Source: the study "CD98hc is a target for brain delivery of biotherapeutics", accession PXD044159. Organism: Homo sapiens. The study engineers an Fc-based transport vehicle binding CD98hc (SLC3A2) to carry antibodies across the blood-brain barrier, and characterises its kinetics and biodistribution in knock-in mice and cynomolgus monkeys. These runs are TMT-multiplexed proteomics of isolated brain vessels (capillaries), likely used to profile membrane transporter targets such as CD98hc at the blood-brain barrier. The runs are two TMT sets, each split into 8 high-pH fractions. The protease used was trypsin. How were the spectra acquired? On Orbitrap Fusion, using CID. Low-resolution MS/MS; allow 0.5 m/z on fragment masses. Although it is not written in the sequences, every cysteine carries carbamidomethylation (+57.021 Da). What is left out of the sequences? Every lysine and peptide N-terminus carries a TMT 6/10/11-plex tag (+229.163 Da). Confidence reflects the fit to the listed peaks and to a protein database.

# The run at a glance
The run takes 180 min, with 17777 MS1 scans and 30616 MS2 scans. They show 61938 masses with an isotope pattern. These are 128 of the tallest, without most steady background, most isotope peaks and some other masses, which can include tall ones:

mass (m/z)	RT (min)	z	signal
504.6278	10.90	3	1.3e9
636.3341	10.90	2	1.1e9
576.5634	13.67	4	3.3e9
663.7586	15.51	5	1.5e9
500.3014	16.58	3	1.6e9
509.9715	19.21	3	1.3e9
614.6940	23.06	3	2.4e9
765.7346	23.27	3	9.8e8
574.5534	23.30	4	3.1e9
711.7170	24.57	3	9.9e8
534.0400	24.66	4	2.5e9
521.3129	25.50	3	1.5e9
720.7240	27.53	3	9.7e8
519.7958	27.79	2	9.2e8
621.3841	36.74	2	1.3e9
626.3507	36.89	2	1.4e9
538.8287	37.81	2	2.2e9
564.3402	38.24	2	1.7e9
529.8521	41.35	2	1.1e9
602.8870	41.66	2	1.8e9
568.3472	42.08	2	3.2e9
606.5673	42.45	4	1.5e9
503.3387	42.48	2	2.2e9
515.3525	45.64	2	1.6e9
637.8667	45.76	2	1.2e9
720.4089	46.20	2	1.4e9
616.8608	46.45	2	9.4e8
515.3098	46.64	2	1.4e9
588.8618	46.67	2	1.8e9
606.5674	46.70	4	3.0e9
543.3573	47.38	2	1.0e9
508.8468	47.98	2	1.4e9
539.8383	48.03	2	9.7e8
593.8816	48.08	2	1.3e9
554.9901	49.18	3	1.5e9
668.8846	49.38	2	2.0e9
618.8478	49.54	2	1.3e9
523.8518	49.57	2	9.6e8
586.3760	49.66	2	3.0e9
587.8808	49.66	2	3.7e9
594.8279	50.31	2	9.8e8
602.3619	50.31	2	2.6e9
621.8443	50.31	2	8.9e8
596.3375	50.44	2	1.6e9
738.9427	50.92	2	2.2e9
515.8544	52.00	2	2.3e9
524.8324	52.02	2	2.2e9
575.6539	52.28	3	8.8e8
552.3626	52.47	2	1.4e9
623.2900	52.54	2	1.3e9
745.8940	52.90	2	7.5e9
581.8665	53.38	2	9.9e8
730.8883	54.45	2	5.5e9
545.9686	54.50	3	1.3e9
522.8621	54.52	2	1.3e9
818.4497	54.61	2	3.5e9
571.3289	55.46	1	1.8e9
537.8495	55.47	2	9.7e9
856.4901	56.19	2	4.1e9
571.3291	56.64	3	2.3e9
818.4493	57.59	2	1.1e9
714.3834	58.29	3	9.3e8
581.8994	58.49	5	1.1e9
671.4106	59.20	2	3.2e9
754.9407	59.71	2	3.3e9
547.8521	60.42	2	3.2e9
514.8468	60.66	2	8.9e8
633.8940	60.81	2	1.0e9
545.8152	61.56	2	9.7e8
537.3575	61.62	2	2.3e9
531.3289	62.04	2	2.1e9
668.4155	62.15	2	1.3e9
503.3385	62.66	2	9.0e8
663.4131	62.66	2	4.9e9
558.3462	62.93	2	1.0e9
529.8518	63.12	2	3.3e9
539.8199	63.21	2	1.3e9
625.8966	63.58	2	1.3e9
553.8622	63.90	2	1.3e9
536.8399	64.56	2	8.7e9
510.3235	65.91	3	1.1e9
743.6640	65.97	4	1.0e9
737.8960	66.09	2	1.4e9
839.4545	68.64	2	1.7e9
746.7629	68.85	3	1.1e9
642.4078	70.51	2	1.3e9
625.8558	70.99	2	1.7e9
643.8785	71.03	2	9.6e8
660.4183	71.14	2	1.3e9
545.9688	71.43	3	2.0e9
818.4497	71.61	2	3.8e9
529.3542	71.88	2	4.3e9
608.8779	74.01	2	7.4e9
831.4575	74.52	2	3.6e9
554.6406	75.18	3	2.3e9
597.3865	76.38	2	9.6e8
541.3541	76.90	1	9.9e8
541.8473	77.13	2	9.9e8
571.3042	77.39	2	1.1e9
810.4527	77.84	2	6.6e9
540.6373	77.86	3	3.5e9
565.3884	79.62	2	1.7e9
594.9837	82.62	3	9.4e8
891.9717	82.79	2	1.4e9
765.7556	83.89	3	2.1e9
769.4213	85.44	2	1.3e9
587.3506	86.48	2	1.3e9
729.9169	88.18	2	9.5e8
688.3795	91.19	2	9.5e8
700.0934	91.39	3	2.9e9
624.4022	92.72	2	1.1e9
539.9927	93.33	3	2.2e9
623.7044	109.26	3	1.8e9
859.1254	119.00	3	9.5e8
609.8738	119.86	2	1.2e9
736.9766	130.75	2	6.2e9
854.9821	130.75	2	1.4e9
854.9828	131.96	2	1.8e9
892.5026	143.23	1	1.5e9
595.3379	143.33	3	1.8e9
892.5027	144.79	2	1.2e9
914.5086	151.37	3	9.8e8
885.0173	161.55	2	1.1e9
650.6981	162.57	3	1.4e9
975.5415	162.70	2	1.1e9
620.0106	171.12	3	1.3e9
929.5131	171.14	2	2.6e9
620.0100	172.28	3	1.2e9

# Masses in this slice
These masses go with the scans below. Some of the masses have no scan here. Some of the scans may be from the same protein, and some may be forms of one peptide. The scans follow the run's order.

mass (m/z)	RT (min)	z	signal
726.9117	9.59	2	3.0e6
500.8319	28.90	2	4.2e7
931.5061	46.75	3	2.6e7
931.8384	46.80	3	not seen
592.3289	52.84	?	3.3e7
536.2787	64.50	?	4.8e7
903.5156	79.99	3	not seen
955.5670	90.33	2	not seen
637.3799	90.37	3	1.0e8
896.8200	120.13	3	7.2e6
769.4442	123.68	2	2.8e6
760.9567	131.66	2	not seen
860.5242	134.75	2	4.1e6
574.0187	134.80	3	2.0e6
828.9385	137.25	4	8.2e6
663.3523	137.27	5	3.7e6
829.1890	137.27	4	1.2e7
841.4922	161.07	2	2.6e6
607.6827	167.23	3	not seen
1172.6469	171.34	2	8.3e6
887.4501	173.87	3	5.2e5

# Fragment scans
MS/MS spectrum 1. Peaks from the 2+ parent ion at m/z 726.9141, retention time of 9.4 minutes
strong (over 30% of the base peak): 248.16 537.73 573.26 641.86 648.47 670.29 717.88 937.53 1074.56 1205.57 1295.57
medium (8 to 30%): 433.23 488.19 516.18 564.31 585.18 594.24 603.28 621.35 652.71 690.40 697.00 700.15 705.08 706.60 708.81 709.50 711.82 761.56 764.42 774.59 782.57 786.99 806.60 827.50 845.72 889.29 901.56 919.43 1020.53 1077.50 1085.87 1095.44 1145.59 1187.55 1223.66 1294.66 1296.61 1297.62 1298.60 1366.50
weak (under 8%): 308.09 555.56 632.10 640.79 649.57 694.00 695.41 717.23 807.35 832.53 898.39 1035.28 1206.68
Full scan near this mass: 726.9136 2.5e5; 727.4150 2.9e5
Candidate: IGHAHSGMGK, almost certain, 99%
Protein: Synapsin-2 (SYN2, Q92777)
Fragment matches: 433.23 [y2]; 564.31 [y3]; 603.28 [y4-H2O]; 621.35 [y4]; 690.40 [y5-H2O]; 717.88 [prec-H2O^2+]; 827.50 [y6-H2O]; 832.53 [b6]; 889.29 [b7]; 898.39 [y7-H2O]; 1020.53 [b8]; 1077.50 [b9]

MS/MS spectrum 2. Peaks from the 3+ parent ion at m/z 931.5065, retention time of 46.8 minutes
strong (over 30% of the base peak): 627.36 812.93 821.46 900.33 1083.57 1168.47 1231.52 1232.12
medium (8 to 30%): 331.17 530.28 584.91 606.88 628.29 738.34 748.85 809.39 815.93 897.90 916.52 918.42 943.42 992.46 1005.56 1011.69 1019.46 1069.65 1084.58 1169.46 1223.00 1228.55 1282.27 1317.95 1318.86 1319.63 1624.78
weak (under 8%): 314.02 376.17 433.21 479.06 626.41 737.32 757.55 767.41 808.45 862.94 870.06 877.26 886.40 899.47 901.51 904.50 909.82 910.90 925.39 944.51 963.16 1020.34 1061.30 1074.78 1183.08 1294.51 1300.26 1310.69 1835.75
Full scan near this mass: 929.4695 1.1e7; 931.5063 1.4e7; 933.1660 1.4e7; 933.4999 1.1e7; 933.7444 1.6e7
Candidate: TPPQRPPPQGGPGQPQGMQPPGK, almost certain, 99%
Protein: Synapsin-2 (SYN2, Q92777)
Fragment matches: 331.17 [b1]; 376.17 [y1]; 433.21 [y2]; 530.28 [y3]; 584.91 [y9^2+]; 627.36 [y4]; 628.29 [y4 isotope]; 737.32 [y5-H2O]; 738.34 [y5-NH3]; 748.85 [b13^2+]; 809.39 [b5]; 812.93 [b14^2+]; 821.46 [y22^3+]; 886.40 [y6]; 916.52 [b16-H2O^2+]; 943.42 [y7]; 944.51 [y7 isotope]; 992.46 [y18^2+]; 1019.46 [b18^2+]; 1083.57 [b19^2+]; 1168.47 [y9]; 1169.46 [y9 isotope]; 1183.08 [y21^2+]; 1228.55 [b9]; 1231.52 [y22^2+]; 1624.78 [b14]

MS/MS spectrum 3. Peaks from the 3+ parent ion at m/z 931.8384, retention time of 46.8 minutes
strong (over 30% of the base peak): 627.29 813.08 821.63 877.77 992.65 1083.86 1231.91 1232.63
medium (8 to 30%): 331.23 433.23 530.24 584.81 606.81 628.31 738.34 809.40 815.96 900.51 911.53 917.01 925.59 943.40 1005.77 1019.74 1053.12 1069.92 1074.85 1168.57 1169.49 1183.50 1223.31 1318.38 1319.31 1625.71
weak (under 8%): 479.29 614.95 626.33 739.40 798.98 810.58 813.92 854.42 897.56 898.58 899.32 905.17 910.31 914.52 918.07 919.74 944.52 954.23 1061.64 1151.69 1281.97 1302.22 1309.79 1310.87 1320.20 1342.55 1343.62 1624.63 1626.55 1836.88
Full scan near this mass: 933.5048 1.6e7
Candidate: TPPQRPPPQGGPGQPQGMQPPGK with an M+1 precursor, highly likely, 95%
Protein: Synapsin-2 (SYN2, Q92777)
Fragment matches: 331.23 [b1]; 433.23 [y2]; 530.24 [y3]; 584.81 [y9^2+]; 614.95 [b9^2+]; 627.29 [y4]; 628.31 [y4 isotope]; 738.34 [y5-NH3]; 739.40 [y5-NH3 isotope]; 809.40 [b5]; 810.58 [b5 isotope]; 813.08 [b14^2+]; 821.63 [y22^3+]; 943.40 [y7]; 944.52 [y7 isotope]; 954.23 [b17^2+]; 992.65 [y18^2+]; 1019.74 [b18^2+]; 1061.64 [y19-H2O^2+]; 1083.86 [b19^2+]; 1168.57 [y9]; 1169.49 [y9 isotope]; 1183.50 [y21^2+]; 1223.31 [y22-NH3^2+]; 1231.91 [y22^2+]; 1342.55 [b11]

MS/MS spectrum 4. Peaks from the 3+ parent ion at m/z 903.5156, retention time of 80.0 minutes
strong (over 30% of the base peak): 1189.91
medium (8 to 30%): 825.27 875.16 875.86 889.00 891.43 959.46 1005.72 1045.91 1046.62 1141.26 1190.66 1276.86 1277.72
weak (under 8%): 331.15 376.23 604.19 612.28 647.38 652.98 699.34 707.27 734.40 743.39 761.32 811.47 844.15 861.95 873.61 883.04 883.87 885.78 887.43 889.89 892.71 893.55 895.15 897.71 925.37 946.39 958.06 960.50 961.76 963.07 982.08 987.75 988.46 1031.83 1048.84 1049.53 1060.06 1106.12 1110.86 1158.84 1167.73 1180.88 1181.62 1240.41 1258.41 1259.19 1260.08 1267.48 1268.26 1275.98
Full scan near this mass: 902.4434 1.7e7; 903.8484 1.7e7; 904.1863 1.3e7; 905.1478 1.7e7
Candidate: TPALSPQ(+0.98)RPLTTQQPQSGTLK, more likely than not, 65% / TPALSPQRPLTTQ(+0.98)QPQSGTLK, less likely, 15% / TPALSPQRPLTTQQPQ(+0.98)SGTLK, less likely, 5%
The fragments leave the site open.
Protein: Synapsin-2 (SYN2, Q92777)
Fragment matches (first sequence): 331.15 [b1]; 376.23 [y1]; 612.28 [b4]; 647.38 [y4]; 699.34 [b5]; 734.40 [y5]; 811.47 [b13^2+]; 875.86 [b14^2+]; 892.71 [y14^2+]; 925.37 [b7]; 959.46 [y7]; 960.50 [y7 isotope]; 1005.72 [y16^2+]; 1060.06 [b18^2+]; 1141.26 [y19^2+]; 1189.91 [y20^2+]

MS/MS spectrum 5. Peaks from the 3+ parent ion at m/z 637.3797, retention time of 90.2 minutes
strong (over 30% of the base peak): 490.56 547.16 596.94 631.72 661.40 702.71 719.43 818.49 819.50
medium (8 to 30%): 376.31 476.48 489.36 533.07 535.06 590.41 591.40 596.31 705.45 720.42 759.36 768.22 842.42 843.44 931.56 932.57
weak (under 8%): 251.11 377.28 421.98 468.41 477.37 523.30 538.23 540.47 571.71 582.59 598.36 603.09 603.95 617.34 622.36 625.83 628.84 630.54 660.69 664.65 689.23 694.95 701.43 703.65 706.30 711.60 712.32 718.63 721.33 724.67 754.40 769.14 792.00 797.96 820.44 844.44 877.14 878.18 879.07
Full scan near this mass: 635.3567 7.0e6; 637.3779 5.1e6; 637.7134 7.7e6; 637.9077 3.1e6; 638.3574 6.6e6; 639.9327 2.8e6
Candidate: VNVYHHLVETLK, almost certain, 99%
Protein: Glutathione hydrolase 5 proenzyme (GGT5, P36269)
Fragment matches: 376.31 [y1]; 377.28 [y1 isotope]; 489.36 [y2]; 490.56 [b6^2+]; 535.06 [y7^2+]; 547.16 [b7^2+]; 590.41 [y3]; 591.40 [y3 isotope]; 596.31 [b8^2+]; 631.72 [prec-H2O^3+]; 701.43 [y4-H2O]; 705.45 [b4]; 706.30 [b4 isotope]; 719.43 [y4]; 720.42 [y4 isotope]; 759.36 [b11-NH3^2+ or b11-H2O^2+]; 768.22 [b11^2+]; 818.49 [y5]; 842.42 [b5]; 931.56 [y6]

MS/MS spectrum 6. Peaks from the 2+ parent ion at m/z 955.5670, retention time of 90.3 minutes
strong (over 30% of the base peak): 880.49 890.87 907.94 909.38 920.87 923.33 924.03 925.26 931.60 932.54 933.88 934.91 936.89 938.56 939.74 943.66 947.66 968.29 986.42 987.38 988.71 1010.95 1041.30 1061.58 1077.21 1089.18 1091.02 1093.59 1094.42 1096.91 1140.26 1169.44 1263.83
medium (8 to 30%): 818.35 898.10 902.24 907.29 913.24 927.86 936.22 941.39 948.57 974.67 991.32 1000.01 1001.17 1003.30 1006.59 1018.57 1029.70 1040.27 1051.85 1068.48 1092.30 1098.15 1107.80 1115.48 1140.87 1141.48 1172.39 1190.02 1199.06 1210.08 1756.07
Candidate: VNVYHHLVETLK, more likely than not, 65%
Protein: Glutathione hydrolase 5 proenzyme (GGT5, P36269), if the peptide is right
Fragment matches: 818.35 [y5]; 931.60 [y6]; 1068.48 [y7]

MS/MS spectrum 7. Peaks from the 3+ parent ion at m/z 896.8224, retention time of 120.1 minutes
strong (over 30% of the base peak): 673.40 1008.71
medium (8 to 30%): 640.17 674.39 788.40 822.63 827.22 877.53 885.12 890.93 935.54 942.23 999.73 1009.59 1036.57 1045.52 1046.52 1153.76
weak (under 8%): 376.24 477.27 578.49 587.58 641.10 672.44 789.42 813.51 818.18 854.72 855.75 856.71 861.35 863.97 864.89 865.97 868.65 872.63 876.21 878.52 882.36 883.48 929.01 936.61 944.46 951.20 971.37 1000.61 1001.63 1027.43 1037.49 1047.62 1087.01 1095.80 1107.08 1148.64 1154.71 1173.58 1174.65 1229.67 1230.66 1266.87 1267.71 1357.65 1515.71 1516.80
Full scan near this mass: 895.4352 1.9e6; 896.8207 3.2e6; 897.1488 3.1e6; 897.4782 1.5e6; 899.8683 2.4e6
Candidate: GVLNMSLTPSQGTHTFDPVTK, almost certain, 99%
Protein: AP-3 complex subunit mu-2 (AP3M2, P53677)
Fragment matches: 376.24 [y1]; 477.27 [y2]; 673.40 [y4]; 674.39 [y4 isotope]; 788.40 [y5]; 789.42 [y5 isotope]; 822.63 [y13^2+]; 827.22 [b14^2+]; 877.53 [b15^2+]; 890.93 [prec-H2O^3+]; 935.54 [y6]; 936.61 [y6 isotope]; 942.23 [b16-H2O^2+ or b16-NH3^2+]; 944.46 [b7]; 999.73 [b17-H2O^2+]; 1008.71 [b17^2+]; 1027.43 [b8-H2O]; 1036.57 [y7]; 1037.49 [y7 isotope]; 1045.52 [b8]; 1046.52 [b8 isotope]; 1173.58 [y8]; 1174.65 [y8 isotope]; 1229.67 [b10]; 1357.65 [b11]; 1515.71 [b13]; 1516.80 [b13 isotope]

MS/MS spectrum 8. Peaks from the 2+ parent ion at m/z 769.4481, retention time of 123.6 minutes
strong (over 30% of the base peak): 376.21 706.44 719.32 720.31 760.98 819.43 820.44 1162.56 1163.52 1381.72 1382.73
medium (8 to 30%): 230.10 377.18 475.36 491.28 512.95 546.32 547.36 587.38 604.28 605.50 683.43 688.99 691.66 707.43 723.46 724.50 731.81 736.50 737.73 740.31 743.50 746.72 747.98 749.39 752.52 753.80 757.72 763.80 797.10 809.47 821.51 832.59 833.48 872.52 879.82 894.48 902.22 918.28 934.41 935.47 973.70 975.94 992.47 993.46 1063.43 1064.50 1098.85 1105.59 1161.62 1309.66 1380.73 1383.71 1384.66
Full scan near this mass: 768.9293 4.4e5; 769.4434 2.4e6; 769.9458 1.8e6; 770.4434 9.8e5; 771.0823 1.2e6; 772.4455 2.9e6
Candidate: FGGLDICAVK, almost certain, 99%
Protein: Synapsin-2 (SYN2, Q92777) (or a close relative)
Fragment matches: 376.21 [y1]; 377.18 [b1]; 475.36 [y2]; 491.28 [b3]; 546.32 [y3]; 604.28 [b4]; 706.44 [y4]; 719.32 [b5]; 819.43 [y5]; 934.41 [y6]; 992.47 [b7]; 1063.43 [b8]; 1161.62 [y9]; 1162.56 [b9]

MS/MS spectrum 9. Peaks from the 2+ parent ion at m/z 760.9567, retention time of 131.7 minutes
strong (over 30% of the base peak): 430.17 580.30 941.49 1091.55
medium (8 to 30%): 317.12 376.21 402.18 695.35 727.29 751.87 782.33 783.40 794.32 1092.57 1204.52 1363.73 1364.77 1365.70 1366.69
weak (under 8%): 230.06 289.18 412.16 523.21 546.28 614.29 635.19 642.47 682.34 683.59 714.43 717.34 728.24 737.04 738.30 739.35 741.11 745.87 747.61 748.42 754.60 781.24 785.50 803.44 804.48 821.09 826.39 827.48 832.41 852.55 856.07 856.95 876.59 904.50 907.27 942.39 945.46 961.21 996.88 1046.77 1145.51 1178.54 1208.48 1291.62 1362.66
Candidate: SIPSLVDGFK, almost certain, 99%
Protein: DNA topoisomerase 2-beta (TOP2B, Q02880)
Fragment matches: 289.18 [a1]; 317.12 [b1]; 376.21 [y1]; 402.18 [a2]; 412.16 [b2-H2O]; 430.17 [b2]; 523.21 [y2]; 546.28 [y8^2+]; 580.30 [y3]; 614.29 [b4]; 695.35 [y4]; 727.29 [b5]; 728.24 [b5 isotope]; 751.87 [prec-H2O^2+]; 794.32 [y5]; 826.39 [b6]; 827.48 [b6 isotope]; 941.49 [b7]; 942.39 [b7 isotope]; 1091.55 [y8]; 1092.57 [y8 isotope]; 1145.51 [b9]; 1204.52 [y9]

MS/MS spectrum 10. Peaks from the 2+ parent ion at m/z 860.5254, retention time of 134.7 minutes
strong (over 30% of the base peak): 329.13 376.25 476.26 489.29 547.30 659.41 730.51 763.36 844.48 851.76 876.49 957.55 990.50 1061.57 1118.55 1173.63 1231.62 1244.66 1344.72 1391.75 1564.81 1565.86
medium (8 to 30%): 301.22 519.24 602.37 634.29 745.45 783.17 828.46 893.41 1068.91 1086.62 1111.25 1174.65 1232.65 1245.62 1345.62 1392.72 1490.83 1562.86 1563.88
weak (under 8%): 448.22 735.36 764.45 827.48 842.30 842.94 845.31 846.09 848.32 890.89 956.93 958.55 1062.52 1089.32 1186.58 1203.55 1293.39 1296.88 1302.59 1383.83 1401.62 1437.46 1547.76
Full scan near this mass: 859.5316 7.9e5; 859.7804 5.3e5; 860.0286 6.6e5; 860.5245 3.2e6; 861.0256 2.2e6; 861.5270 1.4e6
Candidate: VFASELNAGIIK, almost certain, 99%
Protein: Leucine--tRNA ligase, cytoplasmic (LARS1, Q9P2J5)
Fragment matches: 301.22 [a1]; 329.13 [b1]; 376.25 [y1]; 448.22 [a2]; 476.26 [b2]; 489.29 [y2]; 519.24 [a3]; 547.30 [b3]; 602.37 [y3]; 634.29 [b4]; 659.41 [y4]; 730.51 [y5]; 735.36 [a5]; 745.45 [b5-H2O]; 763.36 [b5]; 764.45 [b5 isotope]; 827.48 [y6-NH3]; 844.48 [y6]; 845.31 [y6 isotope]; 851.76 [prec-H2O^2+]; 876.49 [b6]; 957.55 [y7]; 958.55 [y7 isotope]; 990.50 [b7]; 1061.57 [b8]; 1062.52 [b8 isotope]; 1086.62 [y8]; 1118.55 [b9]; 1173.63 [y9]; 1174.65 [y9 isotope]; 1203.55 [a10]; 1231.62 [b10]; 1232.65 [b10 isotope]; 1244.66 [y10]; 1245.62 [y10 isotope]; 1344.72 [b11]; 1345.62 [b11 isotope]; 1391.75 [y11]; 1392.72 [y11 isotope]

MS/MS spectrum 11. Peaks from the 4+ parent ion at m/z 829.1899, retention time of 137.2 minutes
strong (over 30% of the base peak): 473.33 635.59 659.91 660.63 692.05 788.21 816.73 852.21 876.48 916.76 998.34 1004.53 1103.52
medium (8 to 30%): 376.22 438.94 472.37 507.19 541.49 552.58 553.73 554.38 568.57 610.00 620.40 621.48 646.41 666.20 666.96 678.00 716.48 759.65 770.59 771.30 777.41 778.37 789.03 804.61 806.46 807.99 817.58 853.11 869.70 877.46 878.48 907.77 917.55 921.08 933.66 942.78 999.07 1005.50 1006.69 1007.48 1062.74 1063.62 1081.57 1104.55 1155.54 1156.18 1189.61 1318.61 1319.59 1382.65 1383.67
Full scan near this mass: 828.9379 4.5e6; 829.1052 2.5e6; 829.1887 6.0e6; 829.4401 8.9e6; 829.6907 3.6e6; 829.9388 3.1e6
Candidate: LATMMVQGQEYEAGGSVIHPLNLHMK with an M+1 precursor, highly likely, 90%
Protein: Prenylcysteine oxidase 1 (PCYOX1, Q9UHG3)
Fragment matches: 376.22 [y1]; 507.19 [y2]; 541.49 [y7^2+]; 568.57 [y14^3+]; 610.00 [y8^2+]; 646.41 [b4]; 659.91 [b10^2+ or y16-H2O^3+]; 770.59 [y19^3+]; 777.41 [b5]; 778.37 [b5 isotope]; 788.21 [y12^2+]; 816.73 [y13^2+]; 852.21 [y14^2+]; 876.48 [b6]; 877.46 [b6 isotope]; 916.76 [y15^2+]; 998.34 [y16^2+]; 1004.53 [b7]; 1005.50 [b7 isotope]; 1062.74 [y17^2+]; 1081.57 [y7]; 1156.18 [b20-H2O^2+]; 1189.61 [b9]; 1318.61 [b10]; 1319.59 [b10 isotope]

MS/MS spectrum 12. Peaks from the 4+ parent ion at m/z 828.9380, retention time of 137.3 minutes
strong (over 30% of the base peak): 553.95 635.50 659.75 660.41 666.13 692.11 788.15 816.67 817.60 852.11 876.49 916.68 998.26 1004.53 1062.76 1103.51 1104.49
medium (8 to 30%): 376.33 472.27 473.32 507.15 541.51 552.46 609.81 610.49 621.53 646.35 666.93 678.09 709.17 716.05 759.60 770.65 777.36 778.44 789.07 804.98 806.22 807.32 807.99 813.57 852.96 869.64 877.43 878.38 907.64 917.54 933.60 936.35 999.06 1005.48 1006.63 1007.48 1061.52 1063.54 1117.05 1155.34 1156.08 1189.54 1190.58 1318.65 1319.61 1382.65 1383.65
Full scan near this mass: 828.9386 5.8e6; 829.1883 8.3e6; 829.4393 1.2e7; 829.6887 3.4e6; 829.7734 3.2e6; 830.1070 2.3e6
Candidate: LATMMVQGQEYEAGGSVIHPLNLHMK, almost certain, 99%
Protein: Prenylcysteine oxidase 1 (PCYOX1, Q9UHG3)
Fragment matches: 376.33 [y1]; 507.15 [y2]; 541.51 [y7^2+]; 609.81 [y8^2+]; 646.35 [b4]; 716.05 [y10^2+]; 770.65 [y19^3+]; 777.36 [b5]; 778.44 [b5 isotope]; 788.15 [y12^2+]; 816.67 [y13^2+]; 852.11 [y14^2+]; 876.49 [b6]; 877.43 [b6 isotope]; 916.68 [y15^2+]; 936.35 [b24^3+]; 998.26 [y16^2+]; 1004.53 [b7]; 1061.52 [b8]; 1062.76 [y17^2+]; 1155.34 [y19^2+]; 1156.08 [b20-H2O^2+]; 1189.54 [b9]; 1190.58 [b9 isotope]; 1318.65 [b10]

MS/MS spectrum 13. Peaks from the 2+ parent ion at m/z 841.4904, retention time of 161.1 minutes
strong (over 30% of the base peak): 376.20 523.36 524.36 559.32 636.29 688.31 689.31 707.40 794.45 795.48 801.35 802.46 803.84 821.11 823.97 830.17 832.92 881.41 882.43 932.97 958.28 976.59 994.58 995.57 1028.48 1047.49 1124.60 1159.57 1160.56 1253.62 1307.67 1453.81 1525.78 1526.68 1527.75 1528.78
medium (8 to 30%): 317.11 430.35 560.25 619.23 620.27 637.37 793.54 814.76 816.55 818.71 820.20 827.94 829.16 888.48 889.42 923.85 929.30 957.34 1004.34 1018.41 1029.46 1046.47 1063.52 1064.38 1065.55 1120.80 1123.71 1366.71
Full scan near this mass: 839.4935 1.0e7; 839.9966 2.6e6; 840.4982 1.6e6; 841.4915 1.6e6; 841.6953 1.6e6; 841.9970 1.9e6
Candidate: SLEELSSAIFK, almost certain, 99%
Protein: Unconventional myosin-XVIIIa (MYO18A, Q92614)
Fragment matches: 317.11 [b1]; 376.20 [y1]; 430.35 [b2]; 523.36 [y2]; 559.32 [b3]; 636.29 [y3]; 637.37 [y3 isotope]; 688.31 [b4]; 689.31 [b4 isotope]; 707.40 [y4]; 794.45 [y5]; 801.35 [b5]; 881.41 [y6]; 888.48 [b6]; 889.42 [b6 isotope]; 994.58 [y7]; 1028.48 [b8-H2O]; 1046.47 [b8]; 1123.71 [y8]; 1159.57 [b9]

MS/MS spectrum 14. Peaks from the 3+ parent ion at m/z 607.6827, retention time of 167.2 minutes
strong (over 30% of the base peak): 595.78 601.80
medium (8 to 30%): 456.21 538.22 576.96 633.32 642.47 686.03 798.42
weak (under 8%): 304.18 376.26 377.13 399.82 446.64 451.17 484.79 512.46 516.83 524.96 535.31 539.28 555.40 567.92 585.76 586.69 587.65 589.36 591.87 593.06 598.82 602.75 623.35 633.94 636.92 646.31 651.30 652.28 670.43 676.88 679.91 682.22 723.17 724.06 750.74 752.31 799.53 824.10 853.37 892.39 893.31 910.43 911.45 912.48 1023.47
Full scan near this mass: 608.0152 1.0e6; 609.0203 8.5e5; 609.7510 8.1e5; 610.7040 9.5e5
Candidate: VLLDQLGTTISFER, almost certain, 99%
Protein: Apolipoprotein B-100 (APOB, P04114)
Fragment matches: 304.18 [y2]; 446.64 [y8-H2O^2+]; 451.17 [y3]; 456.21 [y8^2+ or b6^2+]; 484.79 [b7^2+]; 535.31 [b8^2+]; 538.22 [y4]; 539.28 [y4 isotope]; 576.96 [b9-H2O^2+]; 585.76 [b9^2+]; 601.80 [prec-H2O^3+]; 633.32 [y5-H2O or b10-H2O^2+]; 642.47 [b10^2+]; 651.30 [y5]; 670.43 [b4]; 676.88 [b11-H2O^2+]; 686.03 [b11^2+]; 752.31 [y6]; 798.42 [b5]; 799.53 [b5 isotope]; 824.10 [b13^2+]; 853.37 [y7]; 892.39 [y8-H2O]; 893.31 [y8-H2O isotope]; 910.43 [y8]; 1023.47 [y9]

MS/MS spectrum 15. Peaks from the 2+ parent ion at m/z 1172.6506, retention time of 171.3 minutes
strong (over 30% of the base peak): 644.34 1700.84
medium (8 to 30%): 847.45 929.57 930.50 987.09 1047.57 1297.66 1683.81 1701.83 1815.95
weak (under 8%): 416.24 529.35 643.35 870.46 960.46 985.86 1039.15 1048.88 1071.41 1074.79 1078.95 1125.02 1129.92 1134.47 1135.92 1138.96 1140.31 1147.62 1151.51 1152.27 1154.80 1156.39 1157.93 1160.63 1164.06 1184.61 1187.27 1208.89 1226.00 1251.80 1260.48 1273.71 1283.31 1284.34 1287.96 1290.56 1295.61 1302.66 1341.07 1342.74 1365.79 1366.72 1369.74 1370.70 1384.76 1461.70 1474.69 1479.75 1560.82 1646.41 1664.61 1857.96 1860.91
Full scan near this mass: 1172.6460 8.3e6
Candidate: VSIDPESNIISIWNNGK, almost certain, 99%
Protein: DNA topoisomerase 2-beta (TOP2B, Q02880)
Fragment matches: 529.35 [b3]; 643.35 [y4-H2O]; 644.34 [b4]; 847.45 [y5]; 870.46 [b6]; 929.57 [a7]; 960.46 [y6]; 1047.57 [y7]; 1071.41 [b8]; 1160.63 [y8]; 1184.61 [b9]; 1273.71 [y9]; 1297.66 [b10]; 1366.72 [b11-H2O]; 1369.74 [y10-H2O]; 1370.70 [y10-NH3]; 1384.76 [b11]; 1474.69 [y11]; 1479.75 [b12-H2O]; 1683.81 [b13 or y13-NH3]; 1700.84 [y13]; 1701.83 [y13 isotope]; 1815.95 [y14]

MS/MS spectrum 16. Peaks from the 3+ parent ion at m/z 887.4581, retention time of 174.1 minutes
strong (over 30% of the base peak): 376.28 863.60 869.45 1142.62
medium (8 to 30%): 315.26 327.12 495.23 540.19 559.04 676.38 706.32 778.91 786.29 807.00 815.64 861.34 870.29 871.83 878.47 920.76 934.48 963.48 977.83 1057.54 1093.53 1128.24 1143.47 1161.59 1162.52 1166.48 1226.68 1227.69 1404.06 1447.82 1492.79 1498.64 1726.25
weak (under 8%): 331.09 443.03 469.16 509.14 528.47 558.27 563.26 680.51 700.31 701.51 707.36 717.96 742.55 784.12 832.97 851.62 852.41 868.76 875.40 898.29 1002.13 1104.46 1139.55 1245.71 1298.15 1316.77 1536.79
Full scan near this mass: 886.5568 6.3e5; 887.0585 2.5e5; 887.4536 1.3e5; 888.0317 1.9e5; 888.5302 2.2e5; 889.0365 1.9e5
Candidate: LWVDTCSEMFGGLDICAVK with an M+1 precursor, more likely than not, 80%
Protein: Synapsin-2 (SYN2, Q92777), if the peptide is right
Fragment matches: 315.26 [a1]; 376.28 [y1]; 676.38 [b9^2+]; 706.32 [y4]; 707.36 [y4 isotope]; 807.00 [b12^2+]; 863.60 [b13^2+]; 920.76 [b14^2+]; 934.48 [y6]; 977.83 [b15^2+]; 1104.46 [y8]; 1142.62 [b18^2+]; 1161.59 [y9]; 1498.64 [b10]

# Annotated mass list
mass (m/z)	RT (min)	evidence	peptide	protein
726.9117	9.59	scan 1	IGHAHSGMGK	SYN2
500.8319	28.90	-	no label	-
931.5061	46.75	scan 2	TPPQRPPPQGGPGQPQGMQPPGK	SYN2
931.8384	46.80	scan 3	TPPQRPPPQGGPGQPQGMQPPGK with an M+1 precursor	SYN2
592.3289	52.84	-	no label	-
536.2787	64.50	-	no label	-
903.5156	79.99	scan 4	TPALSPQ(+0.98)RPLTTQQPQSGTLK (site uncertain)	SYN2
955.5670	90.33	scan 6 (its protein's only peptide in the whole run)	VNVYHHLVETLK (uncertain)	GGT5, if the peptide is right (rests on one peptide)
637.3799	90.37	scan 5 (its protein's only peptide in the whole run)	VNVYHHLVETLK	GGT5 (rests on one peptide)
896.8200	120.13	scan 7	GVLNMSLTPSQGTHTFDPVTK	AP3M2
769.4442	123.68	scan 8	FGGLDICAVK	SYN2 (or a close relative)
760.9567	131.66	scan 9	SIPSLVDGFK	TOP2B
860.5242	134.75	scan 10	VFASELNAGIIK	LARS1
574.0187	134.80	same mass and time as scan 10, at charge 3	VFASELNAGIIK	LARS1
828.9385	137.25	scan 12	LATMMVQGQEYEAGGSVIHPLNLHMK	PCYOX1
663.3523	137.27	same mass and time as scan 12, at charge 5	LATMMVQGQEYEAGGSVIHPLNLHMK	PCYOX1
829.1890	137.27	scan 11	LATMMVQGQEYEAGGSVIHPLNLHMK with an M+1 precursor	PCYOX1
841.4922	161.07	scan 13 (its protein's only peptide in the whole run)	SLEELSSAIFK	MYO18A (rests on one peptide)
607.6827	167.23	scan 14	VLLDQLGTTISFER	APOB
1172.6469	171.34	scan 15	VSIDPESNIISIWNNGK	TOP2B
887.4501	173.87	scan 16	LWVDTCSEMFGGLDICAVK with an M+1 precursor (uncertain)	SYN2, if the peptide is right

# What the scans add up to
- Scans 1, 2, 3, 4 and 8: 4 peptides of Synapsin-2 (SYN2, Q92777). These scans cover residues 270-279, 364-373, 421-441 and 448-470 of its 582 residues. 1 of the peptides could also come from a close relative. Scan 16 may belong here too.
- Scans 9 and 15: 2 peptides of DNA topoisomerase 2-beta (TOP2B, Q02880). These scans cover residues 128-144 and 735-744 of its 1626 residues.